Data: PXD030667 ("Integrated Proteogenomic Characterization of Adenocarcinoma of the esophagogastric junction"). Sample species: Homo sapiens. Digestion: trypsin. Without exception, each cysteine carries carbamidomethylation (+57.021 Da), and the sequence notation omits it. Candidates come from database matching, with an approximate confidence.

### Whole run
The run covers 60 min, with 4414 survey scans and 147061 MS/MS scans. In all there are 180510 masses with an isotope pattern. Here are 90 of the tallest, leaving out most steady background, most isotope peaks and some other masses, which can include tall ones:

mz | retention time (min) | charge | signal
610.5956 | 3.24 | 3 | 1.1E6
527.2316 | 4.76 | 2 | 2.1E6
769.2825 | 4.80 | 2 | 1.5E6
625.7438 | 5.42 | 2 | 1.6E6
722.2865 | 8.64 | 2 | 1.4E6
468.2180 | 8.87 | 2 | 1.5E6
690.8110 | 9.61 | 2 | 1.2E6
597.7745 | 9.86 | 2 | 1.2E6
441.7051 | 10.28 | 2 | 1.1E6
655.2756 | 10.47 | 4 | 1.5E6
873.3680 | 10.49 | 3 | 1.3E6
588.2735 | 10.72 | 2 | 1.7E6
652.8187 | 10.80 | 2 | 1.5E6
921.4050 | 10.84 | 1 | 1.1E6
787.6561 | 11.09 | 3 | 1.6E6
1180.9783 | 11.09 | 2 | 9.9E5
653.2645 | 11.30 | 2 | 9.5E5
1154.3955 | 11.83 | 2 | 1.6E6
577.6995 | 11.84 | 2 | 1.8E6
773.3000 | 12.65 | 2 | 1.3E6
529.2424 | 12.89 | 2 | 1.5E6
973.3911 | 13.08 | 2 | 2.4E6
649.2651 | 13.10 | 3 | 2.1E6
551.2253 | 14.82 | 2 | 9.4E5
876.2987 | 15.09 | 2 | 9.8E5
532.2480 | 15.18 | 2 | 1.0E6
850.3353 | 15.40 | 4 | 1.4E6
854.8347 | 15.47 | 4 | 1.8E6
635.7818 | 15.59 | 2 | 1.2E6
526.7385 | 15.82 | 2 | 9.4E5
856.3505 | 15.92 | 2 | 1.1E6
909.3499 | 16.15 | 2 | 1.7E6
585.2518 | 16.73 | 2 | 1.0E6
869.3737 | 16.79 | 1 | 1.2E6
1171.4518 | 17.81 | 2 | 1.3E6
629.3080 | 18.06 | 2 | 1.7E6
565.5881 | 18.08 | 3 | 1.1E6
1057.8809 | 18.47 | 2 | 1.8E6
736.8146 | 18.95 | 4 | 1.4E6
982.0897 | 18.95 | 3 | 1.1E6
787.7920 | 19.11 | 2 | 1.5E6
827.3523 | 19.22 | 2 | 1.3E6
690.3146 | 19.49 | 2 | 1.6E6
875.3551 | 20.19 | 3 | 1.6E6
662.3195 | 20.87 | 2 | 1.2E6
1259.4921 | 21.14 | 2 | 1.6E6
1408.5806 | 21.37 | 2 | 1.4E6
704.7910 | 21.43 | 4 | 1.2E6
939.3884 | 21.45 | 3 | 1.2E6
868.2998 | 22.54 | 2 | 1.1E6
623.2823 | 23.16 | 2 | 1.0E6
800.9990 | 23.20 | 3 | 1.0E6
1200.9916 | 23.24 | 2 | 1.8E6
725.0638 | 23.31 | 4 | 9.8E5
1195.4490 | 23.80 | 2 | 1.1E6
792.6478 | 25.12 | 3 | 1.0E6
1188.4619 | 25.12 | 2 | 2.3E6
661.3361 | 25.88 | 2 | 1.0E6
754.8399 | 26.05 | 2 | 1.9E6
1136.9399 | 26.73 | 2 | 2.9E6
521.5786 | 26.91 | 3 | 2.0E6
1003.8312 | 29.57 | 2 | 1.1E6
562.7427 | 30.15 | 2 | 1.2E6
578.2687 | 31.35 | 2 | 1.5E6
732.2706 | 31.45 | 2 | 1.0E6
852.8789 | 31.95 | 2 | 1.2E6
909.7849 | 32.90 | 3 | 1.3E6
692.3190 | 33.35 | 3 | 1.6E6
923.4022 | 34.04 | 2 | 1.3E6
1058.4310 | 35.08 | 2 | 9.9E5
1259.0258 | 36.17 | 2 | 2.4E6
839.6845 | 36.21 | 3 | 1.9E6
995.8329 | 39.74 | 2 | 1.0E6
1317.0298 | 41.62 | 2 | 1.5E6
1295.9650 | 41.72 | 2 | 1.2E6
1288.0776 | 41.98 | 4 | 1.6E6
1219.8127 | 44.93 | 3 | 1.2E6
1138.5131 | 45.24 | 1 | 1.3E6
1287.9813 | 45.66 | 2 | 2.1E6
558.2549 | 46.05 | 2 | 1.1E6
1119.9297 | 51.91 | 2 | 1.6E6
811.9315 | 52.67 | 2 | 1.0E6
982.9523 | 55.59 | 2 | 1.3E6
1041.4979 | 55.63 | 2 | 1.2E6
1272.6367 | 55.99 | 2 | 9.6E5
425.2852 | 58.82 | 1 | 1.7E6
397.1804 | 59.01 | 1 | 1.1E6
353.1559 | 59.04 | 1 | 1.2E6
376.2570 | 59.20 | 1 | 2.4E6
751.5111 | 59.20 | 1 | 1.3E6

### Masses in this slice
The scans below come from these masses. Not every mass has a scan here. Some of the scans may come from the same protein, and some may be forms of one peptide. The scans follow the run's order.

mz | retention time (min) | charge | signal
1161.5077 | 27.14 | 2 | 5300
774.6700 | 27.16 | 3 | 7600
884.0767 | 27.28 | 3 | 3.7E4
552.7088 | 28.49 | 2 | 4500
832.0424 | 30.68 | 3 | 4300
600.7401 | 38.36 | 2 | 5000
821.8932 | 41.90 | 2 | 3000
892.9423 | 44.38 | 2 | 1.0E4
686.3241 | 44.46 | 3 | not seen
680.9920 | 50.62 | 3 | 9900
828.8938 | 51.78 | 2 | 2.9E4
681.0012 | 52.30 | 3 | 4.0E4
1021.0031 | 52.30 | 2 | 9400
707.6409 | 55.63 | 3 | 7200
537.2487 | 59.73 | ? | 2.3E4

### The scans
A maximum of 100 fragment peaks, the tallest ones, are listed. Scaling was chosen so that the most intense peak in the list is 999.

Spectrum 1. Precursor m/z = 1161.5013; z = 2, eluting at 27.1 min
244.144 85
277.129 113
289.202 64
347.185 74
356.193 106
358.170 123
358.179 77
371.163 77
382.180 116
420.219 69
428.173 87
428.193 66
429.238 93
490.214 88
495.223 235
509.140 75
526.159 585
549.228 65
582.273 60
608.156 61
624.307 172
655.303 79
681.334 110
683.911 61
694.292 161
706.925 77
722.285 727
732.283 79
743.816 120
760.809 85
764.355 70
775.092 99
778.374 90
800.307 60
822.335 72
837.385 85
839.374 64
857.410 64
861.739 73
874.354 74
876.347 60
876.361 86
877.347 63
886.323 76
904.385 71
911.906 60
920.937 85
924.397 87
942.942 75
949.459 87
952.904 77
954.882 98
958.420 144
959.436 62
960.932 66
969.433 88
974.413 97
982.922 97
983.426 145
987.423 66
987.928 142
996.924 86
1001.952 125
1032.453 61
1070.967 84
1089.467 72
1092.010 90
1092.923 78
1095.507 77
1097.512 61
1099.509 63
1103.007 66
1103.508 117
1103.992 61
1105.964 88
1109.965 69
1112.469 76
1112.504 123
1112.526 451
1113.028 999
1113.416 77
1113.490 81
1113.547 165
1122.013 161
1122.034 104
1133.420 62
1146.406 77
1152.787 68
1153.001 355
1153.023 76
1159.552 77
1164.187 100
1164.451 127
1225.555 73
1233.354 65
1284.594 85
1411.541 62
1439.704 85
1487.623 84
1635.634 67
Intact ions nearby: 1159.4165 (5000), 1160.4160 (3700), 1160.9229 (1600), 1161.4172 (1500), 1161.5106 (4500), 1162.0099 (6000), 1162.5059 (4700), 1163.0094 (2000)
Ions assigned:
ion	m/z
y4	358.17
y5 +H	495.22
y6 +S	582.27
y9 +PSA	837.39
b4	526.16
b6 +PV	722.29
b8 +PG	876.36
b19²⁺	982.92
b4-H3PO4	428.19
b4-NH3	509.14
b6-H3PO4	624.31
b8-H3PO4	778.37
b19-NH3²⁺	974.41
a6	694.29
precursor-H3PO4²⁺	1112.53
precursor-NH3²⁺	1153.00
b19²⁺ M+1	983.43
precursor-H3PO4²⁺ M+1	1113.03
Top hit: RS(+79.97)SDPVPGPPADTQPSASHPGGQ (prob. 45%); or RSS(+79.97)DPVPGPPADTQPSASHPGGQ (prob. 40%)
Localization is not certain.

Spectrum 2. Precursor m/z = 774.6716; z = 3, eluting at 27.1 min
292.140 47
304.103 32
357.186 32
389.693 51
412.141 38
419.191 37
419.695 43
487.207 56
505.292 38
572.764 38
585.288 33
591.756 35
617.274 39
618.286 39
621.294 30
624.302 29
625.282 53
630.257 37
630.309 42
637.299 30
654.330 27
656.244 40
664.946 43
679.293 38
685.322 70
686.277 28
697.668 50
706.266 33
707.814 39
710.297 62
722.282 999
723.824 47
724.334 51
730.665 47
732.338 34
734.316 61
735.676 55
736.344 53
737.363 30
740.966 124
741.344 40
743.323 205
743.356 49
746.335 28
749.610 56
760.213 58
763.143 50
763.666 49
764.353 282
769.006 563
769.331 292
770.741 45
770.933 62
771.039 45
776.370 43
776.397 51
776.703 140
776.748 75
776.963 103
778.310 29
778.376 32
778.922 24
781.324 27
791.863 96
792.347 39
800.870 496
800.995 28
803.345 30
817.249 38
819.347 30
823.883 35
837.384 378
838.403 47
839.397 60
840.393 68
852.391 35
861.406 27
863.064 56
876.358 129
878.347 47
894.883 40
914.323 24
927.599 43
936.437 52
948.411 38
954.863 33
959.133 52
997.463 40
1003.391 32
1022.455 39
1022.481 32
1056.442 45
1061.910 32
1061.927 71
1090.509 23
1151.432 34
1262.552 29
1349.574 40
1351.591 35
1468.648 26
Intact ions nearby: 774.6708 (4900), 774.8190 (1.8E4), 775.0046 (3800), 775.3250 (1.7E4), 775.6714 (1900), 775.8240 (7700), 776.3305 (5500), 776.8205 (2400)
Ions assigned:
ion	m/z
y9	837.38
y9²⁺	419.19
y15²⁺	723.82
y17²⁺ +PG	800.87
b6	722.28
b7 +P	819.35
b8 +G	876.36
b9²⁺ +P	487.21
b13²⁺	679.29
b14²⁺ +Q	743.32
b15²⁺ +P	791.86
y10-NH3	948.41
y17-NH3²⁺	792.35
b6-H3PO4	624.30
b8-H3PO4	778.38
b8-H3PO4²⁺	389.69
b13-H3PO4²⁺	630.31
b14-H2O²⁺	734.32
b20-H2O²⁺	1022.46
precursor-NH3³⁺	769.01
int(HPG)	292.14
Top hit: RSS(+79.97)DPVPGPPADTQPSASHPGGQ (prob. 35%); or RS(+79.97)SDPVPGPPADTQPSASHPGGQ (prob. 25%)
Localization is not certain.

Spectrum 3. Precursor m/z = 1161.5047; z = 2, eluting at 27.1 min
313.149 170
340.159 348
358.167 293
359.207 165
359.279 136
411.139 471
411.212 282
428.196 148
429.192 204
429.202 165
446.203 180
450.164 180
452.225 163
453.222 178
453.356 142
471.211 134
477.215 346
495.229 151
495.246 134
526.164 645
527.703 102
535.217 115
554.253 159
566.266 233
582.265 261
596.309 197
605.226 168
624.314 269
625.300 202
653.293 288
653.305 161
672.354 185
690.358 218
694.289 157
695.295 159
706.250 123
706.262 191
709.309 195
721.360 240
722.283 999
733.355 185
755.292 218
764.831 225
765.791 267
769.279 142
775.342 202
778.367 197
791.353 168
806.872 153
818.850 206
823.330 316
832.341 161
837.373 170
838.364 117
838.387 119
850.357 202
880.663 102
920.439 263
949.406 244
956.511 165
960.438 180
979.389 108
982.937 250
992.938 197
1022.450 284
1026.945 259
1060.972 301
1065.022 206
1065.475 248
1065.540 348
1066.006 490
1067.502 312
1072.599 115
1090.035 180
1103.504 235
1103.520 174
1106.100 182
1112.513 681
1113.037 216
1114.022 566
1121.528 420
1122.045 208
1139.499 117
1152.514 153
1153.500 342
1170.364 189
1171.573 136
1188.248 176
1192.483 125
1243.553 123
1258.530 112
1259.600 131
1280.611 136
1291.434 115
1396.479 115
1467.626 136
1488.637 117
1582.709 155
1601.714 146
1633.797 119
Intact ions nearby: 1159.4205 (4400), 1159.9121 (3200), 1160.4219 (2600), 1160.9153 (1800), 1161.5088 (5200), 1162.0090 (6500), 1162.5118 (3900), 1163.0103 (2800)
Ions assigned:
ion	m/z
y4	358.17
y5 +H	495.23
y6 +S	582.27
y7 +A	653.31
y9 +PS	837.37
b3 +RS(+79.97)S	411.14
b4 +D	526.16
b6 +PV	722.28
b15	1582.71
b19²⁺	982.94
y4-H2O	340.16
b4-H3PO4	428.20
b6-H3PO4	624.31
b7-H3PO4	721.36
b13-H3PO4	1259.60
b14-H2O	1467.63
b20-H2O²⁺	1022.45
a6	694.29
precursor-H3PO4²⁺	1112.51
precursor-H2O²⁺	1152.51
int(QPS)	313.15
Top hit: RS(+79.97)SDPVPGPPADTQPSASHPGGQ (prob. 50%); or RSS(+79.97)DPVPGPPADTQPSASHPGGQ (prob. 45%)
Localization is not certain.

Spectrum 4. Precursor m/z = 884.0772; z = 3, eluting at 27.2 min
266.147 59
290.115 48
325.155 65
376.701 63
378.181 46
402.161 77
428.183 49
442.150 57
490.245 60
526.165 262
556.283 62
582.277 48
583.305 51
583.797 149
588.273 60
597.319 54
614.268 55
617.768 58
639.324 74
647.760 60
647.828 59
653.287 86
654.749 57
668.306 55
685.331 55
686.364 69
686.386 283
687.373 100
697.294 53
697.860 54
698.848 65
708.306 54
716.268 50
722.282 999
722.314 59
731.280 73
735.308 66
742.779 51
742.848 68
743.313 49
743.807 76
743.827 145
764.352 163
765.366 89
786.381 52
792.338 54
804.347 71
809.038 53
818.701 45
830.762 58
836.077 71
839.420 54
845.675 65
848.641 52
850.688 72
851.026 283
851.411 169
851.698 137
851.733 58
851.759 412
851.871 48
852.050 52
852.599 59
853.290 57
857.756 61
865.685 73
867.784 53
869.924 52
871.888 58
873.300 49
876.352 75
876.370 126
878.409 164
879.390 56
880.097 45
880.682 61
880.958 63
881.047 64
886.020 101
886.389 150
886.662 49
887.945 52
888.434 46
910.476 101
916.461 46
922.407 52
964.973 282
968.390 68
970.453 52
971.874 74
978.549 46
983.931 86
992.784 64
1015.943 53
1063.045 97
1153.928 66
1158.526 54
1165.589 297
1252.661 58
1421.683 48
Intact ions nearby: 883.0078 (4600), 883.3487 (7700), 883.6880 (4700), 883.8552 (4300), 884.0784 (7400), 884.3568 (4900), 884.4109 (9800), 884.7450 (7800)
Ions assigned:
ion	m/z
y7	686.39
y9 +SH	910.48
y12 +PSA	1165.59
y12²⁺	583.31
y14²⁺ +TQ	697.86
y17²⁺ +PAD	839.42
y18²⁺ +P	887.95
y19²⁺ +G	916.46
y20²⁺ +P	964.97
y22²⁺ +PV	1063.05
b4	526.17
b6 +PV	722.28
b8 +PG	876.37
b14²⁺	743.31
b4-H3PO4	428.18
b15-H3PO4²⁺	742.85
b16-H3PO4²⁺	786.38
precursor-H3PO4³⁺	851.41
precursor-NH3³⁺	878.41
b14²⁺ M+1	743.81
Top hit: RS(+79.97)SDPVPGPPADTQPSASHPGGQSLK (prob. 55%); or RSS(+79.97)DPVPGPPADTQPSASHPGGQSLK (prob. 30%)
Localization is not certain.

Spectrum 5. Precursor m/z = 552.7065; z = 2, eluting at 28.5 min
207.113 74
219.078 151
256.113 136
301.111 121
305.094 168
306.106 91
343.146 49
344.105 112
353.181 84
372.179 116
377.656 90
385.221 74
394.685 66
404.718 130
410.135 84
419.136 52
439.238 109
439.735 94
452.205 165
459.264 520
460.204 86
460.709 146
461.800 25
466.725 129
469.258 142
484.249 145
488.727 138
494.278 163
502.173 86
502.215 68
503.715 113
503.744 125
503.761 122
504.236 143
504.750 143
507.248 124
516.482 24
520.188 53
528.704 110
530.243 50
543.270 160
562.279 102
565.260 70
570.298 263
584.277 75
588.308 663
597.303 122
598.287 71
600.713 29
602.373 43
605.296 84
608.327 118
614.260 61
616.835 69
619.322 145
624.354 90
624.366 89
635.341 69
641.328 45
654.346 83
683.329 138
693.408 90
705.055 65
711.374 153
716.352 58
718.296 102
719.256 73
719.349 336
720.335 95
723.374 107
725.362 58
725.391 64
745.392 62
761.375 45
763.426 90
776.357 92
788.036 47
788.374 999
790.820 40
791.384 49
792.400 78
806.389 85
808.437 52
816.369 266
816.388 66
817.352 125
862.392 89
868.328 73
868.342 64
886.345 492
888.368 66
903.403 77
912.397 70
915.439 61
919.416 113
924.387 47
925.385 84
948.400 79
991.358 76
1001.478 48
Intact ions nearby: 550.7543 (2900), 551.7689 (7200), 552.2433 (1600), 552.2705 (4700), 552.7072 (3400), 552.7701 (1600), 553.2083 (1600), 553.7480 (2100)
Ions assigned:
ion	m/z
y4	459.26
y5 +E	588.31
y6 +M	719.35
y7 +S(+79.97)	886.35
b2 +SM	219.08
y3-NH3	385.22
y5-H2O	570.30
y7-H3PO4	788.37
y7-H2O	868.34
y7-H3PO4²⁺	394.69
y8-H3PO4	919.42
y8-H3PO4²⁺	460.20
b4-H3PO4	419.14
int(EGN)	301.11
Top hit: SMS(+79.97)MEGNIR (prob. 99%)

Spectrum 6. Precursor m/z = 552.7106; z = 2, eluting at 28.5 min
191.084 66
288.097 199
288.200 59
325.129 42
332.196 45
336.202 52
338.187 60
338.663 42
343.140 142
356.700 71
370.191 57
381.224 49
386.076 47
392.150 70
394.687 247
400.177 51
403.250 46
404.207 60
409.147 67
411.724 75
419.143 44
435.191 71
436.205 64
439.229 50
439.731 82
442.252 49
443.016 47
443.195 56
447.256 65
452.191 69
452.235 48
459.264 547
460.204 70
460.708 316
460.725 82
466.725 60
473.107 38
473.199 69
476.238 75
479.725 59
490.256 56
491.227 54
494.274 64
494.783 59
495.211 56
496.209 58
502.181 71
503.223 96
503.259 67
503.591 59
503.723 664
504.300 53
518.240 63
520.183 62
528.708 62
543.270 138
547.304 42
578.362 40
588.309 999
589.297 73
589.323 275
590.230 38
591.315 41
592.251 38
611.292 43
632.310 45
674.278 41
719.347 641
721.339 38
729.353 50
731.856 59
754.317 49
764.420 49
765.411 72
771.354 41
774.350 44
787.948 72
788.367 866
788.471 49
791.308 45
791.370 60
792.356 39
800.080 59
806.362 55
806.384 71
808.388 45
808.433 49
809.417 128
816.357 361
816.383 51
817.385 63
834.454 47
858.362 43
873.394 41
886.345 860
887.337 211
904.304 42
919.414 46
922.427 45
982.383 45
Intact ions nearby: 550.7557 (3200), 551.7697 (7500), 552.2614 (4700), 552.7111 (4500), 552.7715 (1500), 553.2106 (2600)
Same precursor as scan 5 and at about the same time. The peaks in common include scan 5's y4, y5, y6 and y7.
Ions assigned:
ion	m/z
y2 +IR	288.20
y4 +GN	459.26
y5 +E	588.31
y6 +M	719.35
y7 +S(+79.97)	886.35
b3 +SMS(+79.97)	386.08
y7-H3PO4	788.37
y7-H3PO4²⁺	394.69
y8-H3PO4	919.41
y8-H3PO4²⁺	460.20
b3-H3PO4	288.10
b4-H3PO4	419.14
a2	191.08
precursor-H3PO4²⁺	503.72
Top hit: SMS(+79.97)MEGNIR (prob. 99%)

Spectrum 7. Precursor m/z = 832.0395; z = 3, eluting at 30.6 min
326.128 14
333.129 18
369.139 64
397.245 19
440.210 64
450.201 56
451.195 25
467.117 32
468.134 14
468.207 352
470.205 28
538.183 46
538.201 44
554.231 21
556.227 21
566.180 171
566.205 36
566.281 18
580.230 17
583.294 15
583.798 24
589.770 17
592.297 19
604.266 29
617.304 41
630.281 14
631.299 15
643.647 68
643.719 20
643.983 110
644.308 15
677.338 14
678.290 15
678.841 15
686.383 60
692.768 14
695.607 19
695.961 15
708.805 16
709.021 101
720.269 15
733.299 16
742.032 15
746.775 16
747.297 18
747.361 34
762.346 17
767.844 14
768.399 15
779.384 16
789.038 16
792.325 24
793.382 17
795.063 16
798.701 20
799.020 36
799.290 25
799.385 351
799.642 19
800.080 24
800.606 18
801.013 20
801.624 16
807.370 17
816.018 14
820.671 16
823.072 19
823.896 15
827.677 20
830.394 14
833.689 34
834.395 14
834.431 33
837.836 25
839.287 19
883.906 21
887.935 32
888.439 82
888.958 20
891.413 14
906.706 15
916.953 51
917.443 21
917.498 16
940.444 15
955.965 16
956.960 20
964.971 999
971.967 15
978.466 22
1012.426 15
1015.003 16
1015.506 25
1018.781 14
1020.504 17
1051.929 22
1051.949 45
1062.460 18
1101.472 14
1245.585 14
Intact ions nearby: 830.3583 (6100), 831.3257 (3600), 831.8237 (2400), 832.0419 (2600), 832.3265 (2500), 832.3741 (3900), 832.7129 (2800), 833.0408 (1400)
Ions assigned:
ion	m/z
y7	686.38
y12²⁺	583.29
y18²⁺	887.94
y20²⁺ +PG	964.97
y22³⁺ +PV	709.02
y23³⁺ +D	747.36
b4	467.12
b5 +V	566.18
b7 +PG	720.27
y17-H2O²⁺	830.39
y20-H2O²⁺	955.97
b4-H3PO4	369.14
b5-H3PO4	468.21
b8-H2O	799.29
precursor-H3PO4³⁺	799.39
Top hit: S(+79.97)SDPVPGPPADTQPSASHPGGQSLK (prob. 45%); or SS(+79.97)DPVPGPPADTQPSASHPGGQSLK (prob. 10%)
Localization is not certain.

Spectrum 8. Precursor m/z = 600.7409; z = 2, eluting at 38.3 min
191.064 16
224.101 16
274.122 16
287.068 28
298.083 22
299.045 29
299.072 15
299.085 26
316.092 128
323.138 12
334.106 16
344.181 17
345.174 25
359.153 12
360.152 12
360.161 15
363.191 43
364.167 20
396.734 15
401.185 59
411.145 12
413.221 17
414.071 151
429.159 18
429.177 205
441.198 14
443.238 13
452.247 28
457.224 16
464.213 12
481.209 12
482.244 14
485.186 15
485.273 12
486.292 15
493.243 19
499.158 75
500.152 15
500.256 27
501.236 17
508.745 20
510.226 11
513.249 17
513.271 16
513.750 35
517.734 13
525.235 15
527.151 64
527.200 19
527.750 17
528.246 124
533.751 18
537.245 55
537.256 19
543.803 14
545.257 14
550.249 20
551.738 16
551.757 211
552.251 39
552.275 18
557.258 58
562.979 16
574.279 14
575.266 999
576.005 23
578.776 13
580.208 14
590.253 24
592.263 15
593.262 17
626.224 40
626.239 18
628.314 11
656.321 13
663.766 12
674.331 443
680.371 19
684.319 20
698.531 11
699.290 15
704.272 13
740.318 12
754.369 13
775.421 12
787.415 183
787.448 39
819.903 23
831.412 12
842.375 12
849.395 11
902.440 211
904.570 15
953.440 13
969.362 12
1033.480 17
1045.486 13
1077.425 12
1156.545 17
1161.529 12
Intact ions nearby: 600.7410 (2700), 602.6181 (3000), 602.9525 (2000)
Ions assigned:
ion	m/z
y3 +ESK	363.19
y5 +PD	575.27
y6 +V	674.33
y7 +L	787.42
y8 +D	902.44
y9 +M	1033.48
b2 +S(+79.97)M	299.05
b3 +D	414.07
b4 +L	527.15
b5 +V	626.22
y3-H2O	345.17
y5-H2O	557.26
y6-H2O	656.32
b3-H3PO4	316.09
b4-H3PO4	429.18
b5-H3PO4	528.25
b7-H3PO4	740.32
a4	499.16
precursor-H3PO4²⁺	551.76
int(PDES)	429.16
int(VPDE)	441.20
Top hit: S(+79.97)MDLVPDESK (prob. 99%)

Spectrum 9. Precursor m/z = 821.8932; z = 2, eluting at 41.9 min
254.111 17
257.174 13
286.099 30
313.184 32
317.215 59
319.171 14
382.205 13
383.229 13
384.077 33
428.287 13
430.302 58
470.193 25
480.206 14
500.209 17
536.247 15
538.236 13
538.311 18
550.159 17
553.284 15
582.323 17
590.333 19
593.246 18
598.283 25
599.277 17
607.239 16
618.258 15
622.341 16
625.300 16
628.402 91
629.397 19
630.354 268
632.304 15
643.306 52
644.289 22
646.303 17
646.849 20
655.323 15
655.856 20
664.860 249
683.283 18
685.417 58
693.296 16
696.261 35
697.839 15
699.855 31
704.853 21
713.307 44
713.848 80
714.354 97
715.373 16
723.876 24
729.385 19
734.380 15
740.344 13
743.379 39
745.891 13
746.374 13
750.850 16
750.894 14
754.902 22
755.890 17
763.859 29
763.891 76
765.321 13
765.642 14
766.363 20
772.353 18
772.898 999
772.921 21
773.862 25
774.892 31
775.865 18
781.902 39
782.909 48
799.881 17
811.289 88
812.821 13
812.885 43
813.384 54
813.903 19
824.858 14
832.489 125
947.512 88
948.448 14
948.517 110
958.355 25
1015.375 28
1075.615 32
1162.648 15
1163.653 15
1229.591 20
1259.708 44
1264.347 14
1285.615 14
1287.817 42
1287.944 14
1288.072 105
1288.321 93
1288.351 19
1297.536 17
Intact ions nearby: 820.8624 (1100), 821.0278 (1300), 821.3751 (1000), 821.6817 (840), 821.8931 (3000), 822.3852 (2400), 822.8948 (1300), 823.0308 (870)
Ions assigned:
ion	m/z
y3 +GLK	317.22
y4 +L	430.30
y6 +PT	628.40
y7 +G	685.42
y8 +F	832.49
y9 +D	947.51
y10 +K	1075.62
y10²⁺	538.31
y11 +S	1162.65
y12 +P	1259.71
y12²⁺	630.35
y13²⁺ +S(+79.97)	713.85
b3 +SES(+79.97)	384.08
b6 +PSK	696.26
b7 +D	811.29
b8 +F	958.36
b9 +G	1015.38
b11²⁺ +PT	607.24
y13-H3PO4²⁺	664.86
y13-H2O²⁺	704.85
y14-H3PO4²⁺	729.39
b3-H3PO4	286.10
b5-H3PO4	470.19
b5-H2O	550.16
b6-H3PO4	598.28
b7-H3PO4	713.31
b13-H3PO4	1285.62
b13-H3PO4²⁺	643.31
b13-H2O²⁺	683.28
b14-H3PO4²⁺	699.86
precursor-H3PO4²⁺	772.90
precursor-H2O²⁺	812.89
precursor-NH3²⁺	813.38
int(PSK)	313.18
int(PSKDFG)	632.30
y13²⁺ M+1	714.35
y11 M+1	1163.65
Top hit: SES(+79.97)PSKDFGPTLGLK (prob. 99%)

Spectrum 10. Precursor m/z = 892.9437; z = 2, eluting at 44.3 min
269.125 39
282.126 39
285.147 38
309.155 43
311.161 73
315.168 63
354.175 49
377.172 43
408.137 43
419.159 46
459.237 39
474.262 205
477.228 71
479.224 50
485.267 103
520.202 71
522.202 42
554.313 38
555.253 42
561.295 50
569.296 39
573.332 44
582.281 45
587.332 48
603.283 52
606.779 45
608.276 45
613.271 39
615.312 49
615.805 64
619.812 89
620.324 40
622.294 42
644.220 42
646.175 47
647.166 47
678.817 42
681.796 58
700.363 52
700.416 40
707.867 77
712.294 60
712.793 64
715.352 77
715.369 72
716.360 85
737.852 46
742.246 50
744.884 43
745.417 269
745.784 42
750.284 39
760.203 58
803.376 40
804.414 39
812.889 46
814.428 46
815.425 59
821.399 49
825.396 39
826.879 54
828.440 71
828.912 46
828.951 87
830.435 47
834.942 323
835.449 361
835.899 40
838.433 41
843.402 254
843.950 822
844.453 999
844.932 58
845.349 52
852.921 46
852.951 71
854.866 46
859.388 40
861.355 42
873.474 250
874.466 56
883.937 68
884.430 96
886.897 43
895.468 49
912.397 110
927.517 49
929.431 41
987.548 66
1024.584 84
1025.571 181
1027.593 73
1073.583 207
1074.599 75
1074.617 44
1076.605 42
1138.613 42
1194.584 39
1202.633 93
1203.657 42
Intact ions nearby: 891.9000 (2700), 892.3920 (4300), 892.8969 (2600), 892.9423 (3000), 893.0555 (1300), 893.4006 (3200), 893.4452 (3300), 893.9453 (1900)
Ions assigned:
ion	m/z
y4	474.26
y5 +V	573.33
y7 +TA	745.42
y8 +Q	873.47
y10 +SL	1073.58
y11 +E	1202.63
b6	712.29
b8 +SL	912.40
b11²⁺ +QTA	606.78
b5-H3PO4	485.27
b8-H3PO4	814.43
precursor-H3PO4²⁺	843.95
precursor-H2O²⁺	883.94
precursor-NH3²⁺	884.43
precursor-H3PO4²⁺ M+1	844.45
Top hit: KSSS(+79.97)LESLQTAVAEVR (prob. 40%); or KSS(+79.97)SLESLQTAVAEVR (prob. 25%); or KS(+79.97)SSLESLQTAVAEVR (prob. 25%)
Localization is not certain.

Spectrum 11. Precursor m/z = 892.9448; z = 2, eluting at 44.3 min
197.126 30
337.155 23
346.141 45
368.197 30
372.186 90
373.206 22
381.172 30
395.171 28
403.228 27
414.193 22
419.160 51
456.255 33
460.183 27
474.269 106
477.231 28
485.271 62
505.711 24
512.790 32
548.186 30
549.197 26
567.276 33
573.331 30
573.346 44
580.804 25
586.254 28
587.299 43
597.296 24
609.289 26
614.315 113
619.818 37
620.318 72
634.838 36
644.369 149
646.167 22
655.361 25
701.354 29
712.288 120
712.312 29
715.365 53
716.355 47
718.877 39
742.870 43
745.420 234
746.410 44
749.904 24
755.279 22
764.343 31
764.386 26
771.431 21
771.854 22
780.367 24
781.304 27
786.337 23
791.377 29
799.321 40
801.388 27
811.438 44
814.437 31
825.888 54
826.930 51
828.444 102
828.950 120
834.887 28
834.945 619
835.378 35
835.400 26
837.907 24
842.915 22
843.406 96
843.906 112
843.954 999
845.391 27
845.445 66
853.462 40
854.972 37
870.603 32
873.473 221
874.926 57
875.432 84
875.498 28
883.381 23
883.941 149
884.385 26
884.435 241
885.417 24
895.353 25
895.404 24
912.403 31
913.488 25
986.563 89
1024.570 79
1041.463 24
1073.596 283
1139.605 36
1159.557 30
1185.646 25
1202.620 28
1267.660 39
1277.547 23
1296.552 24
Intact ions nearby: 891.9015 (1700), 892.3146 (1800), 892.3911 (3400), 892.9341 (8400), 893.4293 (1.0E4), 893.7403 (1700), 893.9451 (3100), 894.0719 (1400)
Ions assigned:
ion	m/z
y3 +EVR	403.23
y4 +A	474.27
y5 +V	573.33
y6 +A	644.37
y7 +T	745.42
y8 +Q	873.47
y9 +L	986.56
y10 +S	1073.60
y11 +E	1202.62
b6	712.29
b7 +S	799.32
b8 +L	912.40
y4-H2O	456.26
b4-H3PO4	372.19
b5-H3PO4	485.27
b6-H3PO4	614.32
b7-H3PO4	701.35
b7-H2O	781.30
b8-H3PO4	814.44
precursor-H3PO4²⁺	843.95
precursor-H2O²⁺	883.94
precursor-NH3²⁺	884.44
Top hit: KSSS(+79.97)LESLQTAVAEVR (prob. 60%); or KS(+79.97)SSLESLQTAVAEVR (prob. 20%); or KSS(+79.97)SLESLQTAVAEVR (prob. 15%)
Localization is not certain.

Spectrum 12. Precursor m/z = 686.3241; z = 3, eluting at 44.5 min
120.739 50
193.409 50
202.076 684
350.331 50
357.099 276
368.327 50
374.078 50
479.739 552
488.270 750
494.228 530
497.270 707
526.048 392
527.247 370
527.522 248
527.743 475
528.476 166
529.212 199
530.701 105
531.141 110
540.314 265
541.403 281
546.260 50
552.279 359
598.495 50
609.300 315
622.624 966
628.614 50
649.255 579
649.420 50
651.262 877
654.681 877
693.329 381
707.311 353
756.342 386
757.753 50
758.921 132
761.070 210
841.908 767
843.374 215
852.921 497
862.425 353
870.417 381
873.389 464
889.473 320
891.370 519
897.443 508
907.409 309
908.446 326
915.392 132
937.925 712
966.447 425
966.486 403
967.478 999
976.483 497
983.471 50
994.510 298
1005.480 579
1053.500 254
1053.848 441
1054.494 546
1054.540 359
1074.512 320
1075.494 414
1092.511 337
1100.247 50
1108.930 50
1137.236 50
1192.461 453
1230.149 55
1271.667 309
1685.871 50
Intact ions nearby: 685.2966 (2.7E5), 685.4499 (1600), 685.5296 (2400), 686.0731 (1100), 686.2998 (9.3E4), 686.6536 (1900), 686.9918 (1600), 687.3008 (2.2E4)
Ions assigned:
ion	m/z
y5	552.28
y6 +G	609.30
y7 +M(+15.99)	756.34
y9 +PL	966.49
y10 +S	1053.50
y10²⁺	527.25
b6	540.31
b7 +S(+79.97)	707.31
b11²⁺	546.26
b9-H2O	873.39
b10-NH3²⁺	494.23
b11-H3PO4²⁺	497.27
Top hit: LGGKPSS(+79.97)PSLSPLM(+15.99)GFGSNK (prob. 85%)

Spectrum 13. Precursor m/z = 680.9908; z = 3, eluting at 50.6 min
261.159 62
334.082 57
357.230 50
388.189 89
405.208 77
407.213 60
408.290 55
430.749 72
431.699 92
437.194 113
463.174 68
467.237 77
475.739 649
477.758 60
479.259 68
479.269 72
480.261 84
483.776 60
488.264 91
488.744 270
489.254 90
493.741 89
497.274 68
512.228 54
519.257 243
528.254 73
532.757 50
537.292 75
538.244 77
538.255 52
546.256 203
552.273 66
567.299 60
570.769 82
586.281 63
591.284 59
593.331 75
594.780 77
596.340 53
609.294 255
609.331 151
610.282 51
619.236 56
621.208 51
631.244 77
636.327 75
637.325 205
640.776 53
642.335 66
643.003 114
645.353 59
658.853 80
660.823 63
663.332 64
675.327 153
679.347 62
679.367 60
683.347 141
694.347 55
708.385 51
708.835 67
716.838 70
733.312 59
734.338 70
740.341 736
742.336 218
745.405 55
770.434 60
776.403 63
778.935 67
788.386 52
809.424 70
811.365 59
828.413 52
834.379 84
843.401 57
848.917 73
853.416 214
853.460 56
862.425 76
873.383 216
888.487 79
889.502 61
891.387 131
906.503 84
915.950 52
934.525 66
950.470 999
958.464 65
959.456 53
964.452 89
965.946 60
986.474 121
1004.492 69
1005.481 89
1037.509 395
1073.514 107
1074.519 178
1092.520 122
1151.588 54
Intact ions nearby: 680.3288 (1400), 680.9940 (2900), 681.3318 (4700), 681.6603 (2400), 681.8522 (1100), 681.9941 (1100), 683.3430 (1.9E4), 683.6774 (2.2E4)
Compared with scan 12, this peptide measures about 16.00 Da lighter. Recurring here: that scan's b11²⁺, y5 and y6. Shifted by that mass, divided by the ion's charge: scan 12's y7 to 740.34, y9 to 950.47, y10 to 1037.51, y10²⁺ to 519.26.
Ions assigned:
ion	m/z
y2 +NK	261.16
y4 +GS	405.21
y5 +F	552.27
y6 +G	609.29
y7 +M	740.34
y8 +L	853.42
y9 +P	950.47
y9²⁺	475.74
y10 +S	1037.51
y10²⁺	519.26
y19²⁺	964.45
b9	891.39
b10 +L	1004.49
b11²⁺ +S	546.26
b12²⁺ +P	594.78
b14²⁺ +LM	716.84
y4-NH3	388.19
y6-H2O	591.28
y9-NH3²⁺	467.24
y14-H2O²⁺	742.34
y16-H2O²⁺	834.38
b7-H3PO4	609.33
b9-H2O	873.38
b9-H2O²⁺	437.19
b10-H3PO4	906.50
b10-H2O	986.47
b10-H2O²⁺	493.74
b11-H2O	1073.51
b11-H3PO4²⁺	497.27
b12-NH3²⁺	586.28
b13-H2O²⁺	642.34
precursor-NH3³⁺	675.33
Top hit: LGGKPSS(+79.97)PSLSPLMGFGSNK (prob. 65%); or LGGKPS(+79.97)SPSLSPLMGFGSNK (prob. 30%)
Localization is not certain.

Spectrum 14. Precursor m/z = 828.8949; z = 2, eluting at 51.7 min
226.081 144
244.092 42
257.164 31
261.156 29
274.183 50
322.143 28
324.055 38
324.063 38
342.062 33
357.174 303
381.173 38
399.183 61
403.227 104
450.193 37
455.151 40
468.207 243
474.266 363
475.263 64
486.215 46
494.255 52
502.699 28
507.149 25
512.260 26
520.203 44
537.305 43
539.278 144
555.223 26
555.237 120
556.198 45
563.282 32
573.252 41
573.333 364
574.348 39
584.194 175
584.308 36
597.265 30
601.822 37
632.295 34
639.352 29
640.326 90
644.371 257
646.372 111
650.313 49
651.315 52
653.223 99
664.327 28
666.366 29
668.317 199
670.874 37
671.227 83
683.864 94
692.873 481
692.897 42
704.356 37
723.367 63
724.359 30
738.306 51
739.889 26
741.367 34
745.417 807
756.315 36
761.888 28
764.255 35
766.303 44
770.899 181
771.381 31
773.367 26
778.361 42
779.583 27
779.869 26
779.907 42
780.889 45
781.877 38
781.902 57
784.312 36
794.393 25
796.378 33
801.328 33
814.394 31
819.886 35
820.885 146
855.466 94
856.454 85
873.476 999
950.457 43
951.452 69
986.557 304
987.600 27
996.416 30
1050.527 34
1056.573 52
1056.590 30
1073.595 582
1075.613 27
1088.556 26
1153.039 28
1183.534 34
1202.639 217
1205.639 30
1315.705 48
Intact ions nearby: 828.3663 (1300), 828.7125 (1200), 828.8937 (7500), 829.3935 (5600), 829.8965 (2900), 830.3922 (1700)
Ions assigned:
ion	m/z
y2 +VR	274.18
y3 +E	403.23
y4 +A	474.27
y5 +V	573.33
y6 +A	644.37
y7 +T	745.42
y8 +Q	873.48
y9 +L	986.56
y10 +S	1073.60
y10²⁺	537.31
y11 +E	1202.64
y11²⁺	601.82
y12 +L	1315.71
b4	455.15
b5 +E	584.19
b6 +S	671.23
b7 +L	784.31
b11	1183.53
y2-NH3	257.16
y8-H2O	855.47
y8-NH3	856.45
y10-NH3	1056.57
y13-H3PO4²⁺	692.87
b3-H3PO4	244.09
b3-H2O	324.06
b4-H3PO4	357.17
b5-H3PO4	486.22
b6-H3PO4	573.25
b6-H2O	653.22
b7-H2O	766.30
b8-H3PO4	814.39
a5	556.20
a7	756.32
precursor-H3PO4²⁺	779.91
precursor-H2O²⁺	819.89
Top hit: SSS(+79.97)LESLQTAVAEVR (prob. 85%); or SS(+79.97)SLESLQTAVAEVR (prob. 5%); or S(+79.97)SSLESLQTAVAEVR (prob. 5%)
Localization is not certain.

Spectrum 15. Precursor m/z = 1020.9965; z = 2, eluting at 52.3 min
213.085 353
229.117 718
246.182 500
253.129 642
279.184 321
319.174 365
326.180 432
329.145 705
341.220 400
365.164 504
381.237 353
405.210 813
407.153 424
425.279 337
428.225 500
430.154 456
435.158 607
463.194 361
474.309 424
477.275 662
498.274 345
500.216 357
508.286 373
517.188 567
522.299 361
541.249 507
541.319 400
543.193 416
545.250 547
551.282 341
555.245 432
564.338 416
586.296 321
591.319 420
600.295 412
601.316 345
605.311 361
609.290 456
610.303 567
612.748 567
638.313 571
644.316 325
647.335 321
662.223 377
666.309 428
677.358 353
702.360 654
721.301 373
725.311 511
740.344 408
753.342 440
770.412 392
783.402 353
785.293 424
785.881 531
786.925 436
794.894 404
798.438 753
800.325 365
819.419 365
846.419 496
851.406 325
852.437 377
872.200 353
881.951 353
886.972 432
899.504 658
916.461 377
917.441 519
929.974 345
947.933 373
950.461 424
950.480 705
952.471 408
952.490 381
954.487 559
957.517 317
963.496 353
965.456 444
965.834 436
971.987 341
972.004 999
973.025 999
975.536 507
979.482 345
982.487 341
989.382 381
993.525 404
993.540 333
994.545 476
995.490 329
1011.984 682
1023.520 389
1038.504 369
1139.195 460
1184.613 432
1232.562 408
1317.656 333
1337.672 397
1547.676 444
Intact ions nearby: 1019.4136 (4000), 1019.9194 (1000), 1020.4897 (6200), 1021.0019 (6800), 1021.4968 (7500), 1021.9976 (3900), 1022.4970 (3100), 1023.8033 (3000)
Ions assigned:
ion	m/z
y4	405.21
y6 +GF	609.29
y7 +M	740.34
y9 +PL	950.48
b19²⁺	947.93
y12-H2O²⁺	610.30
y13-NH3	1317.66
y14-H2O²⁺	702.36
b6-H3PO4	522.30
b11-H3PO4	993.54
precursor-H3PO4²⁺	972.00
precursor-H2O²⁺	1011.98
Top hit: LGGKPS(+79.97)SPSLSPLMGFGSNK (prob. 30%); or LGGKPSS(+79.97)PSLSPLMGFGSNK (prob. 25%); or LGGKPSSPSLS(+79.97)PLMGFGSNK (prob. 25%); or LGGKPSSPS(+79.97)LSPLMGFGSNK (prob. 5%)
Localization is not certain.

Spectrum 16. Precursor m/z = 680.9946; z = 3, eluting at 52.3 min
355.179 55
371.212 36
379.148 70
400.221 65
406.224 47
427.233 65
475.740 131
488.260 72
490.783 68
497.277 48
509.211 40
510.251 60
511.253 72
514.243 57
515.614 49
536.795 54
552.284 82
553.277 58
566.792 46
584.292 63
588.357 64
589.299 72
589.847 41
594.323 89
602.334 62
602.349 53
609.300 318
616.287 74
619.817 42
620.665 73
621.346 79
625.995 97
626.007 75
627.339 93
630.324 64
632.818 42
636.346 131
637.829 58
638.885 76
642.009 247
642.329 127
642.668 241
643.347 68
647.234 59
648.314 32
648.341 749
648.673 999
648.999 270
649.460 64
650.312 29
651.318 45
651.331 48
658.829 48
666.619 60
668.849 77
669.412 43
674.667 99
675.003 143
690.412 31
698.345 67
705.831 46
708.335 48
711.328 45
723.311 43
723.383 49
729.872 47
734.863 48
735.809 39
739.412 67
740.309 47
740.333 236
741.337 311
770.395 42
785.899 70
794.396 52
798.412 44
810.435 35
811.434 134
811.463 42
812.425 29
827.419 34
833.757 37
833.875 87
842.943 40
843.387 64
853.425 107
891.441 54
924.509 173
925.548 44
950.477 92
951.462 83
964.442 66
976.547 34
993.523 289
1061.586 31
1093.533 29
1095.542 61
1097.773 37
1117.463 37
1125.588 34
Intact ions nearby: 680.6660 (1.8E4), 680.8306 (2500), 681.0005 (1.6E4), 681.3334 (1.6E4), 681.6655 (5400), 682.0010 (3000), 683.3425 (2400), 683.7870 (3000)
Compared with scan 12, this peptide measures about 15.99 Da lighter. Shared peaks include that scan's y5 and y6. Moved by the same mass: scan 12's y9 to 950.48.
Ions assigned:
ion	m/z
y5	552.28
y6 +G	609.30
y7 +M	740.33
y8 +L	853.43
y9 +P	950.48
y9²⁺	475.74
y10 +S(+79.97)	1117.46
y16²⁺	843.39
y19²⁺ +GGK	964.44
b7	627.34
b9 +PS	811.43
b9²⁺	406.22
b10 +L	924.51
b13²⁺ +S(+79.97)PL	651.33
y7-NH3	723.31
y10-H3PO4²⁺	510.25
y11-H3PO4²⁺	566.79
y13-H3PO4²⁺	658.83
b9-NH3	794.40
b11-H3PO4	993.52
b11-H3PO4²⁺	497.28
b13-H3PO4²⁺	602.33
b13-H2O²⁺	642.33
b14-NH3²⁺	708.34
b17-H3PO4²⁺	798.41
precursor-H3PO4³⁺	648.34
precursor-H2O³⁺	675.00
int(KPSS)	400.22
precursor-H3PO4³⁺ M+1	648.67
Top hit: LGGKPSSPSLS(+79.97)PLMGFGSNK (prob. 99%)

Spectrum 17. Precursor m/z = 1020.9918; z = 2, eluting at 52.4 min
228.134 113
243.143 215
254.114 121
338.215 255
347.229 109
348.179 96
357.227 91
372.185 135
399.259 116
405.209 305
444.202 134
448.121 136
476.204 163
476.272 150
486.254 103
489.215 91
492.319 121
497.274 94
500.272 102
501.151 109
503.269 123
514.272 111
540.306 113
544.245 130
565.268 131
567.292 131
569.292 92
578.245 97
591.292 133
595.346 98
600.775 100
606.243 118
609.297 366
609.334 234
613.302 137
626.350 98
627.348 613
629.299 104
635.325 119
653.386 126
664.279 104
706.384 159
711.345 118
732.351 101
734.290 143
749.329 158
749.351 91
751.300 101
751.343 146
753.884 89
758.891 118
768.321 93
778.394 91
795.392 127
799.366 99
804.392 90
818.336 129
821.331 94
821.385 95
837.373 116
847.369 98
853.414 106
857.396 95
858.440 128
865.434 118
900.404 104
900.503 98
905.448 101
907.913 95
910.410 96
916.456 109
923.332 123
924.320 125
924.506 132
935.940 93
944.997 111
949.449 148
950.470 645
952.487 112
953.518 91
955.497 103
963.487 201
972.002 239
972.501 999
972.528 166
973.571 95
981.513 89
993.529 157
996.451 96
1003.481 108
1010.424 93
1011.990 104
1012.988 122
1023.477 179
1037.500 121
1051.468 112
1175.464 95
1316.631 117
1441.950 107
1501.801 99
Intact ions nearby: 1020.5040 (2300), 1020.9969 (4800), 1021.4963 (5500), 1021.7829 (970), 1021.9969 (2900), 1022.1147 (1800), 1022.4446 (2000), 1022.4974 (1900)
The same neutral mass as scan 16, in a different charge state and at about the same time. The peaks in common include scan 16's b7, b10, y6, y8 and y9.
Ions assigned:
ion	m/z
y4	405.21
y6 +GF	609.30
y8 +LM	853.41
y9 +P	950.47
y14²⁺	751.34
y18²⁺	935.94
b3 +LGG	228.13
b6 +KPS	540.31
b7 +S	627.35
b10 +PSL	924.51
y2-H2O	243.14
y6-H2O	591.29
y17-H3PO4²⁺	858.44
b4-H2O	338.22
b7-H2O	609.33
b8-H2O	706.38
b11-H3PO4	993.53
b11-H3PO4²⁺	497.27
precursor-H3PO4²⁺	972.00
precursor-H2O²⁺	1011.99
int(PSSPSL)	569.29
Top hit: LGGKPSSPSLS(+79.97)PLMGFGSNK (prob. 50%); or LGGKPSSPS(+79.97)LSPLMGFGSNK (prob. 30%); or LGGKPSS(+79.97)PSLSPLMGFGSNK (prob. 5%)
Localization is not certain.

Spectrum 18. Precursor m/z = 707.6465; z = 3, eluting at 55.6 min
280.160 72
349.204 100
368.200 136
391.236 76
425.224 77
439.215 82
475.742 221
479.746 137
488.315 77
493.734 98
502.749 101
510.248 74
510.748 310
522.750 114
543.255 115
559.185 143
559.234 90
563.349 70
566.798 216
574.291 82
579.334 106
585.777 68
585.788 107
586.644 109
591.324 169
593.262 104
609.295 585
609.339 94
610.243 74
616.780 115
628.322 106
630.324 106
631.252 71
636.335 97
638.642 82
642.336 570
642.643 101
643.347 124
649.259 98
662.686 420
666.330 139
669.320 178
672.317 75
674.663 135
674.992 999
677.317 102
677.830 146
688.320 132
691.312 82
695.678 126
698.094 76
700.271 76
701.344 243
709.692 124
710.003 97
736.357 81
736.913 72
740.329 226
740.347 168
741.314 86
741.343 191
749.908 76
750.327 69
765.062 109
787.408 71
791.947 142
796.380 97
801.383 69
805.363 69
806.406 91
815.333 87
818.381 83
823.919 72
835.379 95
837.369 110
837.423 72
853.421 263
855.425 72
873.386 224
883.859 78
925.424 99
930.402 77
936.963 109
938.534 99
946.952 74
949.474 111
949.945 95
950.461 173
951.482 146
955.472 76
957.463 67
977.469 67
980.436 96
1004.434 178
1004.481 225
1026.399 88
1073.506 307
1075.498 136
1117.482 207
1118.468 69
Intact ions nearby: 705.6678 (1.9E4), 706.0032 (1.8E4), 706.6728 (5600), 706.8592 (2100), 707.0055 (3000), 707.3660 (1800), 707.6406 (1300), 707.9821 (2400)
Against scan 16, the neutral mass is about 79.96 Da heavier. The peaks in common include scan 16's y6, y7, y8, y9, y9²⁺ and y10. Moved by the same mass, divided by the ion's charge: that scan's b10 to 1004.48, b13²⁺ to 691.31, y19²⁺ to 1004.43.
Ions assigned:
ion	m/z
y6	609.30
y7 +M	740.35
y8 +L	853.42
y9 +P	950.46
y9²⁺	475.74
y10 +S(+79.97)	1117.48
y10²⁺	559.23
y19²⁺	1004.43
b10	1004.48
b10²⁺	502.75
b13²⁺ +S(+79.97)PL	691.31
y10-H3PO4²⁺	510.25
y11-H3PO4²⁺	566.80
b7-H3PO4	609.34
b9-H2O	873.39
b10-H2O²⁺	493.73
b11-H3PO4	1073.51
b12-H3PO4²⁺	585.78
b13-H3PO4²⁺	642.34
b15-H3PO4²⁺	736.36
precursor-H3PO4³⁺	674.99
int(PSS(+79.97)PSL)	649.26
Top hit: LGGKPSS(+79.97)PSLS(+79.97)PLMGFGSNK (prob. 60%); or LGGKPS(+79.97)SPSLS(+79.97)PLMGFGSNK (prob. 25%)
Localization is not certain.

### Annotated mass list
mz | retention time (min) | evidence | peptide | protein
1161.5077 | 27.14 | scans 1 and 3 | RS(+79.97)SDPVPGPPADTQPSASHPGGQ (site uncertain) | PARD3B
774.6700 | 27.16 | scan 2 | RSS(+79.97)DPVPGPPADTQPSASHPGGQ (only a guess) | PARD3B, if the peptide is right
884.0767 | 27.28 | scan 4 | RS(+79.97)SDPVPGPPADTQPSASHPGGQSLK (site uncertain) | PARD3B
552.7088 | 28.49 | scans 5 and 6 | SMS(+79.97)MEGNIR | PARD3B
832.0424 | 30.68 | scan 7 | S(+79.97)SDPVPGPPADTQPSASHPGGQSLK (only a guess) | PARD3B, if the peptide is right
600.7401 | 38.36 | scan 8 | S(+79.97)MDLVPDESK | PARD3B
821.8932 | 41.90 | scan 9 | SES(+79.97)PSKDFGPTLGLK | PARD3B
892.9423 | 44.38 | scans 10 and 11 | KSSS(+79.97)LESLQTAVAEVR (site uncertain) | PARD3B
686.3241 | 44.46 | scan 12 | LGGKPSS(+79.97)PSLSPLM(+15.99)GFGSNK | PARD3B
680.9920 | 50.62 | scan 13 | LGGKPSS(+79.97)PSLSPLMGFGSNK (site uncertain) | PARD3B
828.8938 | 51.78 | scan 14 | SSS(+79.97)LESLQTAVAEVR (site uncertain) | PARD3B
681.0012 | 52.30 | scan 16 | LGGKPSSPSLS(+79.97)PLMGFGSNK | PARD3B
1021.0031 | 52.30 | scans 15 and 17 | LGGKPSSPSLS(+79.97)PLMGFGSNK (site uncertain) | PARD3B
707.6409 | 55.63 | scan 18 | LGGKPSS(+79.97)PSLS(+79.97)PLMGFGSNK (site uncertain) | PARD3B
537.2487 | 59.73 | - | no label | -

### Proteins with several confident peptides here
- Scans 1, 3, 4, 5, 6, 8, 9, 10, 11, 12, 13, 14, 15, 16, 17 and 18: 8 peptides of Partitioning defective 3 homolog B (PARD3B, Q8TEW8). These scans cover residues 139-164, 358-377, 573-581, 710-719 and 728-758 of its 1205 residues. Scans 2 and 7 may belong here too.